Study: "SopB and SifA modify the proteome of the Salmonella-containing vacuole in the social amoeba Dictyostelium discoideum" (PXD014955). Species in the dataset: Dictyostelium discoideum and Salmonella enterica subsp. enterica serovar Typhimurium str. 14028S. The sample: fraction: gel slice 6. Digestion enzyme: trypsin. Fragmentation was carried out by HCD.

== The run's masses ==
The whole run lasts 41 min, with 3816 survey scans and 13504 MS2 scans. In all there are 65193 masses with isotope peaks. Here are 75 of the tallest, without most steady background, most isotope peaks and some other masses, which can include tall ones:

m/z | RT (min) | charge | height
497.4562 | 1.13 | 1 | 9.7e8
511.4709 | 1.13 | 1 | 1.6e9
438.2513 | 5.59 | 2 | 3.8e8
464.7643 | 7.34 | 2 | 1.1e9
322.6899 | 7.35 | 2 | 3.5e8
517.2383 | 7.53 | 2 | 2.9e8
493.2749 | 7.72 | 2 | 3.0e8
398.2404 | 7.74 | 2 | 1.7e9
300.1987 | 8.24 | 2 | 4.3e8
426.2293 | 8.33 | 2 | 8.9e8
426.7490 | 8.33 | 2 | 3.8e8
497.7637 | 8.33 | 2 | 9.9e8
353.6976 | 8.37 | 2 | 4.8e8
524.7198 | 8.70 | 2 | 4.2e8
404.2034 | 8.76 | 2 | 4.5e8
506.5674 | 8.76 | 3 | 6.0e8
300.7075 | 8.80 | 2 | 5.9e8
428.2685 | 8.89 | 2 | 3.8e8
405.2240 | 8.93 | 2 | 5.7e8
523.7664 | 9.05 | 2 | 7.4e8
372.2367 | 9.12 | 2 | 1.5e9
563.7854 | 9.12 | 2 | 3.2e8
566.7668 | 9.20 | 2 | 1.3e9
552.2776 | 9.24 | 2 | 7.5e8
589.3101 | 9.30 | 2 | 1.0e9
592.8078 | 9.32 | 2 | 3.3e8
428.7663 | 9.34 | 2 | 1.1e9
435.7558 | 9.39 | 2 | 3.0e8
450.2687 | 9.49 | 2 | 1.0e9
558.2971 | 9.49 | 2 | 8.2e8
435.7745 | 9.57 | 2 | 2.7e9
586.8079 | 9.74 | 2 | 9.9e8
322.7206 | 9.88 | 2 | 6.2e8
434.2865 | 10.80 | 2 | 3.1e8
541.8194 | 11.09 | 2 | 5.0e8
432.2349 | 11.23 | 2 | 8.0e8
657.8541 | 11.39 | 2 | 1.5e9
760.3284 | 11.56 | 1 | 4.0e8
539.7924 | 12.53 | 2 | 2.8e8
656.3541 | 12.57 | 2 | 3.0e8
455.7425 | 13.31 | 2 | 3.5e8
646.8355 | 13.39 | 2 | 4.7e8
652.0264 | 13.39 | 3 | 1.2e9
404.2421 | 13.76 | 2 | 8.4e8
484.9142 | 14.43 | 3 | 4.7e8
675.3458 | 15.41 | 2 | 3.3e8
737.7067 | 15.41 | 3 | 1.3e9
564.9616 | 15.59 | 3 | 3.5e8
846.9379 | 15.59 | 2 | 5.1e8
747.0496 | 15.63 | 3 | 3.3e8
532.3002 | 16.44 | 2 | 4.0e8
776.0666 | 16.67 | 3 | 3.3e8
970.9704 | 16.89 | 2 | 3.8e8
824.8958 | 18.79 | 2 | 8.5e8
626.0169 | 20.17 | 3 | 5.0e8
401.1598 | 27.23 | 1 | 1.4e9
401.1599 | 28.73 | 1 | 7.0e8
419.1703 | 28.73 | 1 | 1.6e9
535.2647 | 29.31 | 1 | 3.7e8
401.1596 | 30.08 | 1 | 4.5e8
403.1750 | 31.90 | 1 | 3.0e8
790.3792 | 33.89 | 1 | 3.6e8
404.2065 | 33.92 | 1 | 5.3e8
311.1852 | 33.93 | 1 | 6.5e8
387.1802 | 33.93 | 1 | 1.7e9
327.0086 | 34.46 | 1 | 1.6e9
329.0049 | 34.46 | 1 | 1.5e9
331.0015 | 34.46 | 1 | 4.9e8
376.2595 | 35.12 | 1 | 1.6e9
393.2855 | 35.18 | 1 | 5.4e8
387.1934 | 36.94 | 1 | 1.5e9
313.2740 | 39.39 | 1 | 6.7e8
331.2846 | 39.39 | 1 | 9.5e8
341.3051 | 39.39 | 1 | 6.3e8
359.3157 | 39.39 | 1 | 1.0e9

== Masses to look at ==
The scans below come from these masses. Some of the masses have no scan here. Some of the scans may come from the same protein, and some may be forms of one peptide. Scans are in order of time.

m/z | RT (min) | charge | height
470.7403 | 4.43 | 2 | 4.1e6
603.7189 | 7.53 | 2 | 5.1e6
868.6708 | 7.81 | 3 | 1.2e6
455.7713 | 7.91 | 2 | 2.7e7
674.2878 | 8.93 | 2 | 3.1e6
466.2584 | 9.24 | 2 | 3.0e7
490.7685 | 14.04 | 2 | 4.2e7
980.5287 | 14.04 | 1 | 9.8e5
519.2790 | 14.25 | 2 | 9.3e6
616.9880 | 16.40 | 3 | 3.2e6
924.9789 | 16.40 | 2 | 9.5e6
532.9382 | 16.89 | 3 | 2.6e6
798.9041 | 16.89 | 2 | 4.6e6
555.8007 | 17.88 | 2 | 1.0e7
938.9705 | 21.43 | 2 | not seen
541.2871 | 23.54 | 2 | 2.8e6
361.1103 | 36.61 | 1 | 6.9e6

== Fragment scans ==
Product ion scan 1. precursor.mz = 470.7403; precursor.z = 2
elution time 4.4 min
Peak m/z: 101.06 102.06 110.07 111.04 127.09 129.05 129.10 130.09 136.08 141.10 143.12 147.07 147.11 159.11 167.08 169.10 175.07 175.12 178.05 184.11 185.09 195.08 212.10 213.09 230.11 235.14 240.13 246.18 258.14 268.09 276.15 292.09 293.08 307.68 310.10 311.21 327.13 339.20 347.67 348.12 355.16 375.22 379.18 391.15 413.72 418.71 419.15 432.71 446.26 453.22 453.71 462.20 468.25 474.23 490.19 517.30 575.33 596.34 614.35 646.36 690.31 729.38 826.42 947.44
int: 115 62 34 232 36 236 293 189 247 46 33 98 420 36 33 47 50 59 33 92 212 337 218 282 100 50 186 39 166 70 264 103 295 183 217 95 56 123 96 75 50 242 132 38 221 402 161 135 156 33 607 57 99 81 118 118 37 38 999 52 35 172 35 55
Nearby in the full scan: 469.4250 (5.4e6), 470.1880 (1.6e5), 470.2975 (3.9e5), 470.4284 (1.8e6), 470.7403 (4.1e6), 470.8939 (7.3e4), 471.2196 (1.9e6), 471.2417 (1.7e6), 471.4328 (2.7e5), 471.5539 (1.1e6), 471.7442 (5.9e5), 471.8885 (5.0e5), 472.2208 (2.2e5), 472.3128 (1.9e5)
Interpretation: NPDPAAVEK
Match probability: 99%
Annotated peaks: y6 at 614.35, y1 at 147.11, b2-NH3 at 195.08, y1-H2O at 129.10, internal PD at 213.09, y2 at 276.15, y3 at 375.22, y8++ at 413.72, b2 at 212.10, b3-NH3 at 310.10, internal PD-CO at 185.09, y1-NH3 at 130.09, internal PAA at 240.13, y6++ at 307.68, y7 at 729.38, y2-H2O at 258.14, y4 at 446.26, internal PAAV at 339.20, y5 at 517.30, internal PAAVE at 468.25, a2 at 184.11, E immonium at 102.06, b3 at 327.13, internal DPAA at 355.16, internal PA at 169.10, internal PA-CO at 141.10, y6-H2O at 596.34, y8 at 826.42

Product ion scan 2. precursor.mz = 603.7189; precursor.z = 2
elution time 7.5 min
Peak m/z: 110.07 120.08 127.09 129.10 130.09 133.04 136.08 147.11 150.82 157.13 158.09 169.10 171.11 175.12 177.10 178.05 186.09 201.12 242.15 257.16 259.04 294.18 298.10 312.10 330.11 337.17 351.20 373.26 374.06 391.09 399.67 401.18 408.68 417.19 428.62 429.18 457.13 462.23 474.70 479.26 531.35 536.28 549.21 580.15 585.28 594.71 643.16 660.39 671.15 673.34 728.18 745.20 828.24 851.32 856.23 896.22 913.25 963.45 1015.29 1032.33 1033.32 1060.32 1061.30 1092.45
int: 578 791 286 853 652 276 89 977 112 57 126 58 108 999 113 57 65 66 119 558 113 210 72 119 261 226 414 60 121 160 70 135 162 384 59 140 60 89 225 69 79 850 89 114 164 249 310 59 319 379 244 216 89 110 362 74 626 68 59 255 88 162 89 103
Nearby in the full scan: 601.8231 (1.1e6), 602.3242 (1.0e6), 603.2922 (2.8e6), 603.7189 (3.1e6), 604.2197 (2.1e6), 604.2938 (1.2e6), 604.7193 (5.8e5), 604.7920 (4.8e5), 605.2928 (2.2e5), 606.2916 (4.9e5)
Interpretation: C(pyrocam)DDC(cam)HGQGFK
Match probability: 75%
Competing matches: anything else (25%)
Annotated peaks: y1 at 147.11, y1-H2O at 129.10, y5 at 536.28, F immonium at 120.08, y1-NH3 at 130.09, b8 at 913.25, H immonium at 110.07, y3 at 351.20, y7++ at 417.19, y6 at 673.34, b7 at 856.23, b5 at 671.15, a5 at 643.16, C(cam) immonium at 133.04, a9 at 1032.33, precursor-H2O++ at 594.71, b6 at 728.18, y6++ at 337.17, y8++ at 474.70, y2 at 294.18, y7-NH3++ at 408.68, b9 at 1060.32, internal DDC(cam) at 391.09, internal GQ-CO at 158.09, b3 at 374.06, b2 at 259.04, a7 at 828.24, y4-NH3 at 462.23, b8-NH3 at 896.22, internal C(cam)H at 298.10, y4 at 479.26, internal GQ at 186.09, b8++ at 457.13, b7++ at 428.62

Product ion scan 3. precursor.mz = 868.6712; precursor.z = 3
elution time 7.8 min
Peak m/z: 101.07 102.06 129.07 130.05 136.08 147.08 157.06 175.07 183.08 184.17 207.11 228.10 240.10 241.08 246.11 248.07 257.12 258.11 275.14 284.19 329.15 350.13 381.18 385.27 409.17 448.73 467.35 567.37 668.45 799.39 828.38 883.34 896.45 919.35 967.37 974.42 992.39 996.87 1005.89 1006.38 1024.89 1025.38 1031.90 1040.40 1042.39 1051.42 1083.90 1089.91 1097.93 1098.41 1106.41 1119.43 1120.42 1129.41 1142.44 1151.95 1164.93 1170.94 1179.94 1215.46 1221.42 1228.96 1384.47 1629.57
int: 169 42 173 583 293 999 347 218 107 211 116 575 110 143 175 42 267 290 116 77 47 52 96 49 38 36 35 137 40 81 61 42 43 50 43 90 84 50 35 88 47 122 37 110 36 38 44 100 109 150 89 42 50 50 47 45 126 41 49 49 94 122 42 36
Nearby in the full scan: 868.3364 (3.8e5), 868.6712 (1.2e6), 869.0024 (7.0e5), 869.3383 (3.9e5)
Interpretation: SSAYDDDDEDQHGGHPQGVSC(cam)AQQ selected as M+1
Match probability: 90%
Annotated peaks: y1 at 147.08, y1-NH3 at 130.05, b3-H2O at 228.10, b2-H2O at 157.06, Y immonium at 136.08, y2-NH3 at 258.11, y2-H2O at 257.12, b2 at 175.07, b3 at 246.11, y1-H2O at 129.07, Q immonium at 101.07, b22++ at 1164.93, b23++ at 1228.96, y2 at 275.14, y19++ at 1040.40, y20++ at 1097.93, a4 at 381.18, y9 at 974.42, internal AYD at 350.13, b21-H2O++ at 1120.42, b21++ at 1129.41, b19-H2O++ at 996.87, y3-NH3 at 329.15, internal SC(cam) at 248.07, E immonium at 102.06, y21-NH3++ at 1170.94, b4 at 409.17, y19-NH3++ at 1031.90, b15 at 1629.57, b19++ at 1005.89

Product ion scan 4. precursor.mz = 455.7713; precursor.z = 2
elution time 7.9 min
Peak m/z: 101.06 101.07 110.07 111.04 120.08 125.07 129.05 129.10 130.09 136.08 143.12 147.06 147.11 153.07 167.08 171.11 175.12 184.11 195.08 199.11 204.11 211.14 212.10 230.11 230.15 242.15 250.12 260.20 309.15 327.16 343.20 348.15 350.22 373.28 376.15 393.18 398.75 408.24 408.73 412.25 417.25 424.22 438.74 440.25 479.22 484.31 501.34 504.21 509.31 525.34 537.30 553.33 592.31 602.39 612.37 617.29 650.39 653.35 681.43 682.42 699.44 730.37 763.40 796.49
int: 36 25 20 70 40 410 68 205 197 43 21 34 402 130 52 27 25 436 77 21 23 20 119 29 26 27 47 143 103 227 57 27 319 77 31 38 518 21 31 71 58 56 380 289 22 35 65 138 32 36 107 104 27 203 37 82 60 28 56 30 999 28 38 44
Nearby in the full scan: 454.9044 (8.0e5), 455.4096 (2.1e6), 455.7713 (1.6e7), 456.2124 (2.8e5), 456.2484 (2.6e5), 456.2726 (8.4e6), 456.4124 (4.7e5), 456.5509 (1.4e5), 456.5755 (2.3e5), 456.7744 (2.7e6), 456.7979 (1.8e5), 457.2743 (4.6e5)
Interpretation: NPPTQIIK
Match probability: 99%
Annotated peaks: y6 at 699.44, y7++ at 398.75, a2 at 184.11, y1 at 147.11, y6++ at 350.22, internal PTQI at 440.25, internal PTQ at 327.16, y1-H2O at 129.10, y5 at 602.39, y1-NH3 at 130.09, y2 at 260.20, b2 at 212.10, internal PPTQI at 537.30, internal PTQII at 553.33, b3 at 309.15, b2-NH3 at 195.08, y3 at 373.28, y4 at 501.34, internal TQI at 343.20, internal PPTQ at 424.22, y6-H2O at 681.43, y7 at 796.49, b4-NH3 at 393.18, y4-NH3 at 484.31, y6-NH3 at 682.42, internal TQ at 230.11, internal PT-CO at 171.11, internal QI at 242.15, Q immonium at 101.07, internal PT at 199.11

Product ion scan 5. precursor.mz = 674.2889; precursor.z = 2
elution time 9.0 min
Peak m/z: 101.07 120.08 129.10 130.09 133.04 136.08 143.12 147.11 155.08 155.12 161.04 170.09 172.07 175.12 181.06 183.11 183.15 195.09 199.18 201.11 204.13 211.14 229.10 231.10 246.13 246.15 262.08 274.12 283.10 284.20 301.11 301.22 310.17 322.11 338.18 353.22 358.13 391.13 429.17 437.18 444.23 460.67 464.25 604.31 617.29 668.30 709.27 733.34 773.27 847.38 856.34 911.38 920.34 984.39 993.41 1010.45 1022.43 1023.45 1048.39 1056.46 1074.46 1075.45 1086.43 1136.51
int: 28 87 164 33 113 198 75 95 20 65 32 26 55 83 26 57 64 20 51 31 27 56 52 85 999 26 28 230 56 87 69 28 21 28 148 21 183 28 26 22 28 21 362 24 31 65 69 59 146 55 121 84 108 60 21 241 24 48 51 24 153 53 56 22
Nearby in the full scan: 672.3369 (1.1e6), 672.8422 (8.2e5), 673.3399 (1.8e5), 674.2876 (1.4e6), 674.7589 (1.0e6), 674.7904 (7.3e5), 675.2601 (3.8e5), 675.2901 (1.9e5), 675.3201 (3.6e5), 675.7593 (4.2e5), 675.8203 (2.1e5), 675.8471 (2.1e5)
Interpretation: C(cam)IYNEGM(ox)PGYK
Match probability: 80%
Competing matches: anything else (20%)
Annotated peaks: a2 at 246.13, y4 at 464.25, y9-CH4SO at 1010.45, b2 at 274.12, Y immonium at 136.08, y1-H2O at 129.10, y9 at 1074.46, a1 at 133.04, y1 at 147.11, y8 at 911.38, internal NEG at 301.11, y6 at 668.30, internal NEG-H2O at 283.10, y1-NH3 at 130.09, y6-CH4SO at 604.31, b3 at 437.18, y2 at 310.17, internal PG at 155.08

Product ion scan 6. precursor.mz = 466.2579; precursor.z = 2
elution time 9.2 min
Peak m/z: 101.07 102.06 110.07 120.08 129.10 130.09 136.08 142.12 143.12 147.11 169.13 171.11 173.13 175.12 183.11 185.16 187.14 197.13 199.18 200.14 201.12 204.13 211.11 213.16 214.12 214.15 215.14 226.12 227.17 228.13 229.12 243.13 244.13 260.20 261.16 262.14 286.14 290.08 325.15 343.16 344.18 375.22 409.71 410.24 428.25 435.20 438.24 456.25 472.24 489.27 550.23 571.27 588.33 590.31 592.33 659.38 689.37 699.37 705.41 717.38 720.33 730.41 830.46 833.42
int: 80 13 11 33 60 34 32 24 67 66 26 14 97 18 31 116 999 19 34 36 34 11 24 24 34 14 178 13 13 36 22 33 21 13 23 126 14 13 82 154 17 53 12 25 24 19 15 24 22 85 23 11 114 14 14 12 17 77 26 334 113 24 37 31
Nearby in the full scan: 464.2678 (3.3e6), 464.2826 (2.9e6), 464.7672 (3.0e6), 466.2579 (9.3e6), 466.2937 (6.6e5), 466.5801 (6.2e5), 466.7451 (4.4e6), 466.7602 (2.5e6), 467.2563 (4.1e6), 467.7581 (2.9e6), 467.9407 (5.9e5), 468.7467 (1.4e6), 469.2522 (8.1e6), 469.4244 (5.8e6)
Interpretation: TLEVNIDK
Match probability: 99%
Annotated peaks: a2 at 187.14, y6 at 717.38, b2 at 215.14, internal EVN at 343.16, y2 at 262.14, y5 at 588.33, y4 at 489.27, internal EVN-H2O at 325.15, y6-H2O at 699.37, y1 at 147.11, y1-H2O at 129.10, y3 at 375.22, y7 at 830.46, internal NI-CO at 200.14, internal NI at 228.13, y1-NH3 at 130.09, internal VN at 214.12, internal EV-CO at 201.12, internal LE at 243.13, internal EV-H2O at 211.11, internal LEVN at 456.25, y4-NH3 at 472.24, internal EV at 229.12, y2-H2O at 244.13, b2-H2O at 197.13, b3 at 344.18, E immonium at 102.06

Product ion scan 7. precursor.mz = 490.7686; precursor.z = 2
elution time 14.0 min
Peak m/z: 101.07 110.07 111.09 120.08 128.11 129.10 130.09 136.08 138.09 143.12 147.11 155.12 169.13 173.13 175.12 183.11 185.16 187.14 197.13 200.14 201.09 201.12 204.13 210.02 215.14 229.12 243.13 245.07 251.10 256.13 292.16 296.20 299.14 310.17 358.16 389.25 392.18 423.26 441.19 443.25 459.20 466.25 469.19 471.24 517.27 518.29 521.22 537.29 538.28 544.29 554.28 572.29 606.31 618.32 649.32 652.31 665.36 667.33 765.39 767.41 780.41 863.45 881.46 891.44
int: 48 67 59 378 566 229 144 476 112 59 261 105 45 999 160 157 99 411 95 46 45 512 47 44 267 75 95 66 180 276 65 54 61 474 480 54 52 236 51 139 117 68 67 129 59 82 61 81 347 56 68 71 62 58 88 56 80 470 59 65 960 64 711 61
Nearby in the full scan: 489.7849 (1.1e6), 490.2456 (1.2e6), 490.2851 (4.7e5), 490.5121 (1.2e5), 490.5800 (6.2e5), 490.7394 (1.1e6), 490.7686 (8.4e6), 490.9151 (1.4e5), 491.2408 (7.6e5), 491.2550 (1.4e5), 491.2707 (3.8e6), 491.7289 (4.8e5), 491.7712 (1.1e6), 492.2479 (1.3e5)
Interpretation: VTLEDLYK
Match probability: 99%
Annotated peaks: a2 at 173.13, y6 at 780.41, y7 at 881.46, b2 at 201.12, internal LED at 358.16, Y immonium at 136.08, y2 at 310.17, y5 at 667.33, internal TL-CO at 187.14, y4 at 538.28, internal TL at 215.14, y1 at 147.11, y3 at 423.26, y1-H2O at 129.10, b2-H2O at 183.11, y1-NH3 at 130.09, b4 at 443.25, internal LEDL at 471.24, internal TLED at 459.20, internal LE at 243.13, internal TL-H2O at 197.13, y5-H2O at 649.32, internal DL at 229.12, internal ED at 245.07, y2-H2O at 292.16, y7-H2O at 863.45, b3-H2O at 296.20, internal DLY at 392.18

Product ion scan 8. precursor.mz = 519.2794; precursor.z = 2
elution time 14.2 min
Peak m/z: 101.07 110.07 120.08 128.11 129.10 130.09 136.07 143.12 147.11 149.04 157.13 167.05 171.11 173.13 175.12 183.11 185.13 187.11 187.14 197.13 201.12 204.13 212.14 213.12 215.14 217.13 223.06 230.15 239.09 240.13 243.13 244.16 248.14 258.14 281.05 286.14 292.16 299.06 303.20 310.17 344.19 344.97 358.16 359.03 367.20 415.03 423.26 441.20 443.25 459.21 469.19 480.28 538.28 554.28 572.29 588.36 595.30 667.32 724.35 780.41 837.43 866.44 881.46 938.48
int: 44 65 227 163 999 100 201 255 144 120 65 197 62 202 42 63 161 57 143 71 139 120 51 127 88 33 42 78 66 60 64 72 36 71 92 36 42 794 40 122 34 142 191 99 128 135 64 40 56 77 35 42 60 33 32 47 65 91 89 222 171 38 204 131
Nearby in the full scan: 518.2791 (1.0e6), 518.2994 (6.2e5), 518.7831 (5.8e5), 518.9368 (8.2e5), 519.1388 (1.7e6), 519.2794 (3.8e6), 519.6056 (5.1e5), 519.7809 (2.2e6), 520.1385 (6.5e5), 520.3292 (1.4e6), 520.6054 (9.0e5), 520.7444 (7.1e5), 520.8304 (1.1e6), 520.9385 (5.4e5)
Interpretation: VTLED(cam)LYK
Match probability: 35%
Competing matches: (cam)-VTLEDLYK (25%); VTLE(cam)DLYK (10%); anything else (30%)
Positional isomers that this scan does not fully resolve.
Annotated peaks (top candidate): y1-H2O at 129.10, a2 at 173.13, Y immonium at 136.07, y6 at 837.43, y1 at 147.11, b2 at 201.12, y7 at 938.48, y2 at 310.17, y1-NH3 at 130.09, y5 at 724.35, y4 at 595.30, y3 at 423.26, b2-H2O at 183.11, b4 at 443.25, y2-H2O at 292.16

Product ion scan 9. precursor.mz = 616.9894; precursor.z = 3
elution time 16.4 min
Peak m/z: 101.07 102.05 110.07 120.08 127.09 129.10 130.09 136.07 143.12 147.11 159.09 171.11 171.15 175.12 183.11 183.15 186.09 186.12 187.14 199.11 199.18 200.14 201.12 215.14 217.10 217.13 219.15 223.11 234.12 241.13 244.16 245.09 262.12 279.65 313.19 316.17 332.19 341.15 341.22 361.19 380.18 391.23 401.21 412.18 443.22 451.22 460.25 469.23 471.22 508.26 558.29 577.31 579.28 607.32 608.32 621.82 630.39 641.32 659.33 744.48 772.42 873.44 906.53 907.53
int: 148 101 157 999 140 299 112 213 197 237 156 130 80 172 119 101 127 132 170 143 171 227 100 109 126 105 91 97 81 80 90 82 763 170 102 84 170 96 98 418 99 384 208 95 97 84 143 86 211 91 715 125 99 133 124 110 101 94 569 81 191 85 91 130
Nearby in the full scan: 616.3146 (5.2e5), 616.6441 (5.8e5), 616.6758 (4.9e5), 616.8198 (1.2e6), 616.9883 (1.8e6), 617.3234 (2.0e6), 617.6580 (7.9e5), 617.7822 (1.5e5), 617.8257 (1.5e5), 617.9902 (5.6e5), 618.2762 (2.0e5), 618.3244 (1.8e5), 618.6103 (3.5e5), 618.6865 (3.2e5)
Interpretation: FNVVFPTSGQITPENAK
Match probability: 99%
Annotated peaks: F immonium at 120.08, b2 at 262.12, y5 at 558.29, y6 at 659.33, b3 at 361.19, y1-H2O at 129.10, y1 at 147.11, y2-H2O at 200.14, internal PTSGQ at 471.22, y7 at 772.42, y3 at 332.19, internal IT-CO at 187.14, y5++ at 279.65, Q immonium at 101.07, internal PT at 199.11, b4 at 460.25, b5 at 607.32, internal PT-CO at 171.11, internal GQ at 186.09, y1-NH3 at 130.09, y12++ at 621.82, internal IT at 215.14, internal NVV at 313.19, E immonium at 102.05, y2-NH3 at 201.12, b4-NH3 at 443.22, internal PEN at 341.15, internal PENA at 412.18, y6-H2O at 641.32, b2-NH3 at 245.09, a2 at 234.12

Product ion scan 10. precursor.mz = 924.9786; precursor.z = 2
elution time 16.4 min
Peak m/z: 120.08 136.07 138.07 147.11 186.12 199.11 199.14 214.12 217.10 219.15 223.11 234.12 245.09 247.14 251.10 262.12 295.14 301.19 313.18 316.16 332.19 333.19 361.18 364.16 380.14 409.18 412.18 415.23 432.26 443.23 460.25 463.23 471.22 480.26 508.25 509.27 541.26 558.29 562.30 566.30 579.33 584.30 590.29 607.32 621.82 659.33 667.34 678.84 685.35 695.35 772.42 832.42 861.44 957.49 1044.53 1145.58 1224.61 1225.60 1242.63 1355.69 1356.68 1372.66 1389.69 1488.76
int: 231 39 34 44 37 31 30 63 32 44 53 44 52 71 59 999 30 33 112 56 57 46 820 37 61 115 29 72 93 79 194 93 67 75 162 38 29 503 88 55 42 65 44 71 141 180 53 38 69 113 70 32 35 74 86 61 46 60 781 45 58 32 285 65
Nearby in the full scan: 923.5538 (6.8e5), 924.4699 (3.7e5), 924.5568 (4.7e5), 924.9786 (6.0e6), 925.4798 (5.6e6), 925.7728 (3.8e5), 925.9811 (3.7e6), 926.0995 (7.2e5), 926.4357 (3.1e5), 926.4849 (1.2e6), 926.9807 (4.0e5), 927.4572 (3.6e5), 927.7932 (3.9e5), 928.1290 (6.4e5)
The same neutral mass as scan 9, at another charge and at about the same time. Recurring here: that scan's b4, b5, y1, y3, y5, y6, y7 and y12++.
Interpretation: FNVVFPTSGQITPENAK
Match probability: 99%
Annotated peaks: b2 at 262.12, b3 at 361.18, y12 at 1242.63, y5 at 558.29, y13 at 1389.69, F immonium at 120.08, b4 at 460.25, y6 at 659.33, y12++ at 621.82, y13++ at 695.35, internal NVV at 313.18, a4 at 432.26, y10 at 1044.53, b4-NH3 at 443.23, y9 at 957.49, b5 at 607.32, internal VF at 247.14, y7 at 772.42, internal PTSGQ at 471.22, y14 at 1488.76, internal PTSGQI at 584.30, internal NV at 214.12, y11 at 1145.58, y12-NH3 at 1225.60, y3 at 332.19, b2-NH3 at 245.09, y12-H2O at 1224.61, a3 at 333.19, y1 at 147.11, internal VF-CO at 219.15, b5-NH3 at 590.29, a2 at 234.12, a5 at 579.33, internal NV-CO at 186.12, y13-NH3 at 1372.66, internal PT at 199.11, internal VV at 199.14, y5-NH3 at 541.26, internal PENA at 412.18

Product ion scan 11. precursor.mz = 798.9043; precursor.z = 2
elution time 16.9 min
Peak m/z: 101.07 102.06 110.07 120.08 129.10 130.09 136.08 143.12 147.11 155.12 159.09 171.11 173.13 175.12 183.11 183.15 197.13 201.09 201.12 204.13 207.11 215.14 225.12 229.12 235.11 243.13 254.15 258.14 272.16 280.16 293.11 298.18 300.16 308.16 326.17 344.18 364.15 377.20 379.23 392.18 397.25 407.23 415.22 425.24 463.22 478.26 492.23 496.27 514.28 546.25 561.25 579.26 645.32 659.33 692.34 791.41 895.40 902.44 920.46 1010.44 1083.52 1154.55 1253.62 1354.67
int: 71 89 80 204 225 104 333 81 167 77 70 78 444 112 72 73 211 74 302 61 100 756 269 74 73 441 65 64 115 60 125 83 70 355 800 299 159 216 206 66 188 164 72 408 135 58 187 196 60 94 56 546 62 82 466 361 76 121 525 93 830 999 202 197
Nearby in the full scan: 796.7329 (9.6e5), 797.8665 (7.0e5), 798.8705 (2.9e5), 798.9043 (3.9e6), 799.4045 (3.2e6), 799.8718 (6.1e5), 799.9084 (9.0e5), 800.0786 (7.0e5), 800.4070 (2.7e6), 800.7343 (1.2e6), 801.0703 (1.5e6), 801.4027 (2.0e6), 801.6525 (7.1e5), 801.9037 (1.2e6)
Interpretation: ELTVAYEVLSDTEK
Match probability: 99%
Annotated peaks: y10 at 1154.55, y9 at 1083.52, b3-H2O at 326.17, a2 at 215.14, y5 at 579.26, y8 at 920.46, y6 at 692.34, internal TV-CO at 173.13, b2 at 243.13, b4-H2O at 425.24, y7 at 791.41, Y immonium at 136.08, internal TV at 201.12, b3 at 344.18, b2-H2O at 225.12, y1-H2O at 129.10, y3 at 377.20, y11 at 1253.62, y12 at 1354.67, b5-H2O at 496.27, y4 at 492.23, y1 at 147.11, internal AYE at 364.15, internal VAYE at 463.22, internal YE at 293.11, y8-H2O at 902.44, internal TVA at 272.16, y1-NH3 at 130.09, internal AY-CO at 207.11, a1 at 102.06, b6-H2O at 659.33, internal VA-CO at 143.12, internal VA at 171.11, internal EV at 229.12, internal AY at 235.11, internal TV-H2O at 183.11, internal VLSD at 415.22, internal YEV at 392.18, internal TVA-H2O at 254.15, y2-H2O at 258.14, b5 at 514.28, y5-H2O at 561.25

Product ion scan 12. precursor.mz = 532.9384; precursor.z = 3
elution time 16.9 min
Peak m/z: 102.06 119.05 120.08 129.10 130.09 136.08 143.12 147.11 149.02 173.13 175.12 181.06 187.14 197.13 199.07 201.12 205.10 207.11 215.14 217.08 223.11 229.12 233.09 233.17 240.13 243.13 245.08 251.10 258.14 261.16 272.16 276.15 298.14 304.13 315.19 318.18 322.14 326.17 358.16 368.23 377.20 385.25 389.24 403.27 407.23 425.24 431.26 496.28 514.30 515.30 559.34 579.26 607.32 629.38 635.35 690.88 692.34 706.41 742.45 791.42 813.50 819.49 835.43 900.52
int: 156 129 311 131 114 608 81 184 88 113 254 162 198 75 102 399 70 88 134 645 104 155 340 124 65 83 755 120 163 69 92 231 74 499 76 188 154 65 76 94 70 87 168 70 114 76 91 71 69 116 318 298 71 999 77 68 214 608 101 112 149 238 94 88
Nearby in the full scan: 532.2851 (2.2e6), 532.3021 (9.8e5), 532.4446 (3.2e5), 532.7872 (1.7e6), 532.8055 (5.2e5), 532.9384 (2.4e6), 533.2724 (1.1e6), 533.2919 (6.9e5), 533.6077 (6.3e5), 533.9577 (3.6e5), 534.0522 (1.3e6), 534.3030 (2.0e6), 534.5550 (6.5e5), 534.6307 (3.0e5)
Same neutral mass as scan 11, in a different charge state and at about the same time. Recurring here: scan 11's b2, y1, y3, y5, y6 and y7.
Interpretation: ELTVAYEVLSDTEK
Match probability: 99%
Annotated peaks: Y immonium at 136.08, y5 at 579.26, y2 at 276.15, y6 at 692.34, y1 at 147.11, y2-H2O at 258.14, a1 at 102.06, a2 at 215.14, y1-H2O at 129.10, y1-NH3 at 130.09, y7 at 791.42, internal TVA at 272.16, b2 at 243.13, b4-H2O at 425.24, b5-H2O at 496.28, y3 at 377.20, b3-H2O at 326.17

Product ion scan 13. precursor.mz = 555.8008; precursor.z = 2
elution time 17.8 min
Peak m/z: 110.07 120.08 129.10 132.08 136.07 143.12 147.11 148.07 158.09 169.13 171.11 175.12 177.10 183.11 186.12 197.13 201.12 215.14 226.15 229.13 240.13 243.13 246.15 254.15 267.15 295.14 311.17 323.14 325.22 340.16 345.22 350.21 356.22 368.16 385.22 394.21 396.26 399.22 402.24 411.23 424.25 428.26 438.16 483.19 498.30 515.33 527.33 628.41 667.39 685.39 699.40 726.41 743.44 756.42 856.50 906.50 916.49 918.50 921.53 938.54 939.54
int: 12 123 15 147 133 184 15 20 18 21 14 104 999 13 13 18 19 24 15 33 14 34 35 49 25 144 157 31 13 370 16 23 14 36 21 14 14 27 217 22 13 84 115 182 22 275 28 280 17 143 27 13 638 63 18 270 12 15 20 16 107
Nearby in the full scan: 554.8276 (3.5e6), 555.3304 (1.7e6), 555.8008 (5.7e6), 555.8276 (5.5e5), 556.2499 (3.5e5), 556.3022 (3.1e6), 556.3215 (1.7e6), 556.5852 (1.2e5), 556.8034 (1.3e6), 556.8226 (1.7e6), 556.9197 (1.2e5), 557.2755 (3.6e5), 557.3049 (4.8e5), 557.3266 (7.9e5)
Interpretation: (cam)-FYDILGVAR
Match probability: 90%
Annotated peaks: a1 at 177.10, y7 at 743.44, a2 at 340.16, y6 at 628.41, y5 at 515.33, y8 at 906.50, y4 at 402.24, internal LG-CO at 143.12, b3 at 483.19, Y immonium at 136.07, F immonium at 120.08, y1 at 175.12, b2 at 368.16, y2 at 246.15, y2-NH3 at 229.13, internal DILG at 399.22, y5-NH3 at 498.30, y4-NH3 at 385.22, y1-NH3 at 158.09, y3 at 345.22, internal LG at 171.11, y7-NH3 at 726.41

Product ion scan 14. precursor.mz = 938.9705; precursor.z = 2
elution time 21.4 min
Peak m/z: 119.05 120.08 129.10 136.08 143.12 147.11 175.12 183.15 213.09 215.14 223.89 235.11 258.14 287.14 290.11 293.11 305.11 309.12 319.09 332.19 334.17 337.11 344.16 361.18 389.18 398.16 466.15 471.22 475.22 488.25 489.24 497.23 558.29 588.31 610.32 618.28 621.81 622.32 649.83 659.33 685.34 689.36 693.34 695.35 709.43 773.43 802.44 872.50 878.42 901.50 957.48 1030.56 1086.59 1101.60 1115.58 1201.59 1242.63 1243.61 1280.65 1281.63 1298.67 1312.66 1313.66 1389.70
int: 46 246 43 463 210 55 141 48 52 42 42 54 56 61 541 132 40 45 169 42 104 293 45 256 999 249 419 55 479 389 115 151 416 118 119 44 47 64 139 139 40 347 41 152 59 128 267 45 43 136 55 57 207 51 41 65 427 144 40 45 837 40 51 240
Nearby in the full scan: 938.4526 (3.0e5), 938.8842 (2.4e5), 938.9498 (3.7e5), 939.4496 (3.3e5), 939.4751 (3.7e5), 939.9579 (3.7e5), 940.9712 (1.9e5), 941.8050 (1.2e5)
Relative to scan 9, the neutral mass is about 27.98 Da heavier. Shared peaks include that scan's y1, y3, y5, y6 and y12++.
Interpretation: (fo)-FNVVFPTSGQITPENAK
Match probability: 80%
Competing matches: anything else (20%)
Annotated peaks: b3 at 389.18, b2 at 290.11, y12 at 1242.63, y5 at 558.29, b4 at 488.25, a3 at 361.18, F immonium at 120.08, y13 at 1389.70, y13++ at 695.35, y6 at 659.33, b11-NH3 at 1201.59, y12++ 13C at 622.32, y1 at 147.11, b4-NH3 at 471.22, y12++ at 621.81, y1-H2O at 129.10, y3 at 332.19

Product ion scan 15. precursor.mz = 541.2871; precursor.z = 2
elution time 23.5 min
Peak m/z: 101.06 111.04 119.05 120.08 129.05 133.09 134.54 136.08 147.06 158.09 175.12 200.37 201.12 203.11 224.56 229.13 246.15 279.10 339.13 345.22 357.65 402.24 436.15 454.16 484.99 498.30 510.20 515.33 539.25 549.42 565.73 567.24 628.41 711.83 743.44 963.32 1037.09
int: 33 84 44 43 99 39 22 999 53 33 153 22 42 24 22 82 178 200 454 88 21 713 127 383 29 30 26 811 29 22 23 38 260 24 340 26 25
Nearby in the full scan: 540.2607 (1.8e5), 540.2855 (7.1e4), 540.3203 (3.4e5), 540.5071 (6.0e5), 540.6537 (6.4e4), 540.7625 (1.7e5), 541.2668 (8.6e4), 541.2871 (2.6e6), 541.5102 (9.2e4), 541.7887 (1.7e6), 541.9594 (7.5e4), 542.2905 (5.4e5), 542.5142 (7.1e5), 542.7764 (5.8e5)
Against scan 13, the neutral mass is about 29.03 Da lighter. The peaks in common include that scan's y1, y2, y3, y4, y5, y6 and y7. Shifted by that mass: that scan's b2 to 339.13, b3 to 454.16.
Interpretation: (fo)-FYDILGVAR
Match probability: 90%
Annotated peaks: Y immonium at 136.08, y5 at 515.33, y4 at 402.24, b2 at 339.13, b3 at 454.16, y7 at 743.44, y6 at 628.41, internal YD at 279.10, y2 at 246.15, y1 at 175.12, b3-H2O at 436.15, y3 at 345.22, y2-NH3 at 229.13, F immonium at 120.08, b4 at 567.24, y1-NH3 at 158.09, y5-NH3 at 498.30, a4 at 539.25

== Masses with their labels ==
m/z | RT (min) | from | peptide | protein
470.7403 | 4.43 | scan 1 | NPDPAAVEK | ddj1
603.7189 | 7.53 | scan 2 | C(pyrocam)DDC(cam)HGQGFK (uncertain) | ddj1, if the peptide is right
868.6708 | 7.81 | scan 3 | SSAYDDDDEDQHGGHPQGVSC(cam)AQQ selected as M+1 | ddj1
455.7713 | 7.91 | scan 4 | NPPTQIIK | ddj1
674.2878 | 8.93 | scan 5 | C(cam)IYNEGM(ox)PGYK (uncertain) | ddj1, if the peptide is right
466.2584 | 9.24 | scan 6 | TLEVNIDK | ddj1
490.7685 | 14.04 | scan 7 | VTLEDLYK | ddj1
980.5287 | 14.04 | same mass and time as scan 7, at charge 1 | VTLEDLYK | ddj1
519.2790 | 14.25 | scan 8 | VTLED(cam)LYK (only a guess) | ddj1, if the peptide is right
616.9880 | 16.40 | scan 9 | FNVVFPTSGQITPENAK | ddj1
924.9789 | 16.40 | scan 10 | FNVVFPTSGQITPENAK | ddj1
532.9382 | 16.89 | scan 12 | ELTVAYEVLSDTEK | ddj1
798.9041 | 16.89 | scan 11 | ELTVAYEVLSDTEK | ddj1
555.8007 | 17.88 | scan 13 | (cam)-FYDILGVAR | ddj1
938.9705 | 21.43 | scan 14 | (fo)-FNVVFPTSGQITPENAK (uncertain) | ddj1, if the peptide is right
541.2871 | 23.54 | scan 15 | (fo)-FYDILGVAR | ddj1
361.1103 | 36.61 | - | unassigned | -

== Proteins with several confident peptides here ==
- Scans 1, 3, 4, 6, 7, 9, 10, 11, 12, 13 and 15: 8 peptides of Heat shock protein (ddj1, Q54VQ1). These scans cover residues 6-14, 37-45, 48-61, 119-126, 214-221, 297-304, 332-348 and 388-411 of its 411 residues. Scans 2, 5, 8 and 14 may belong here too.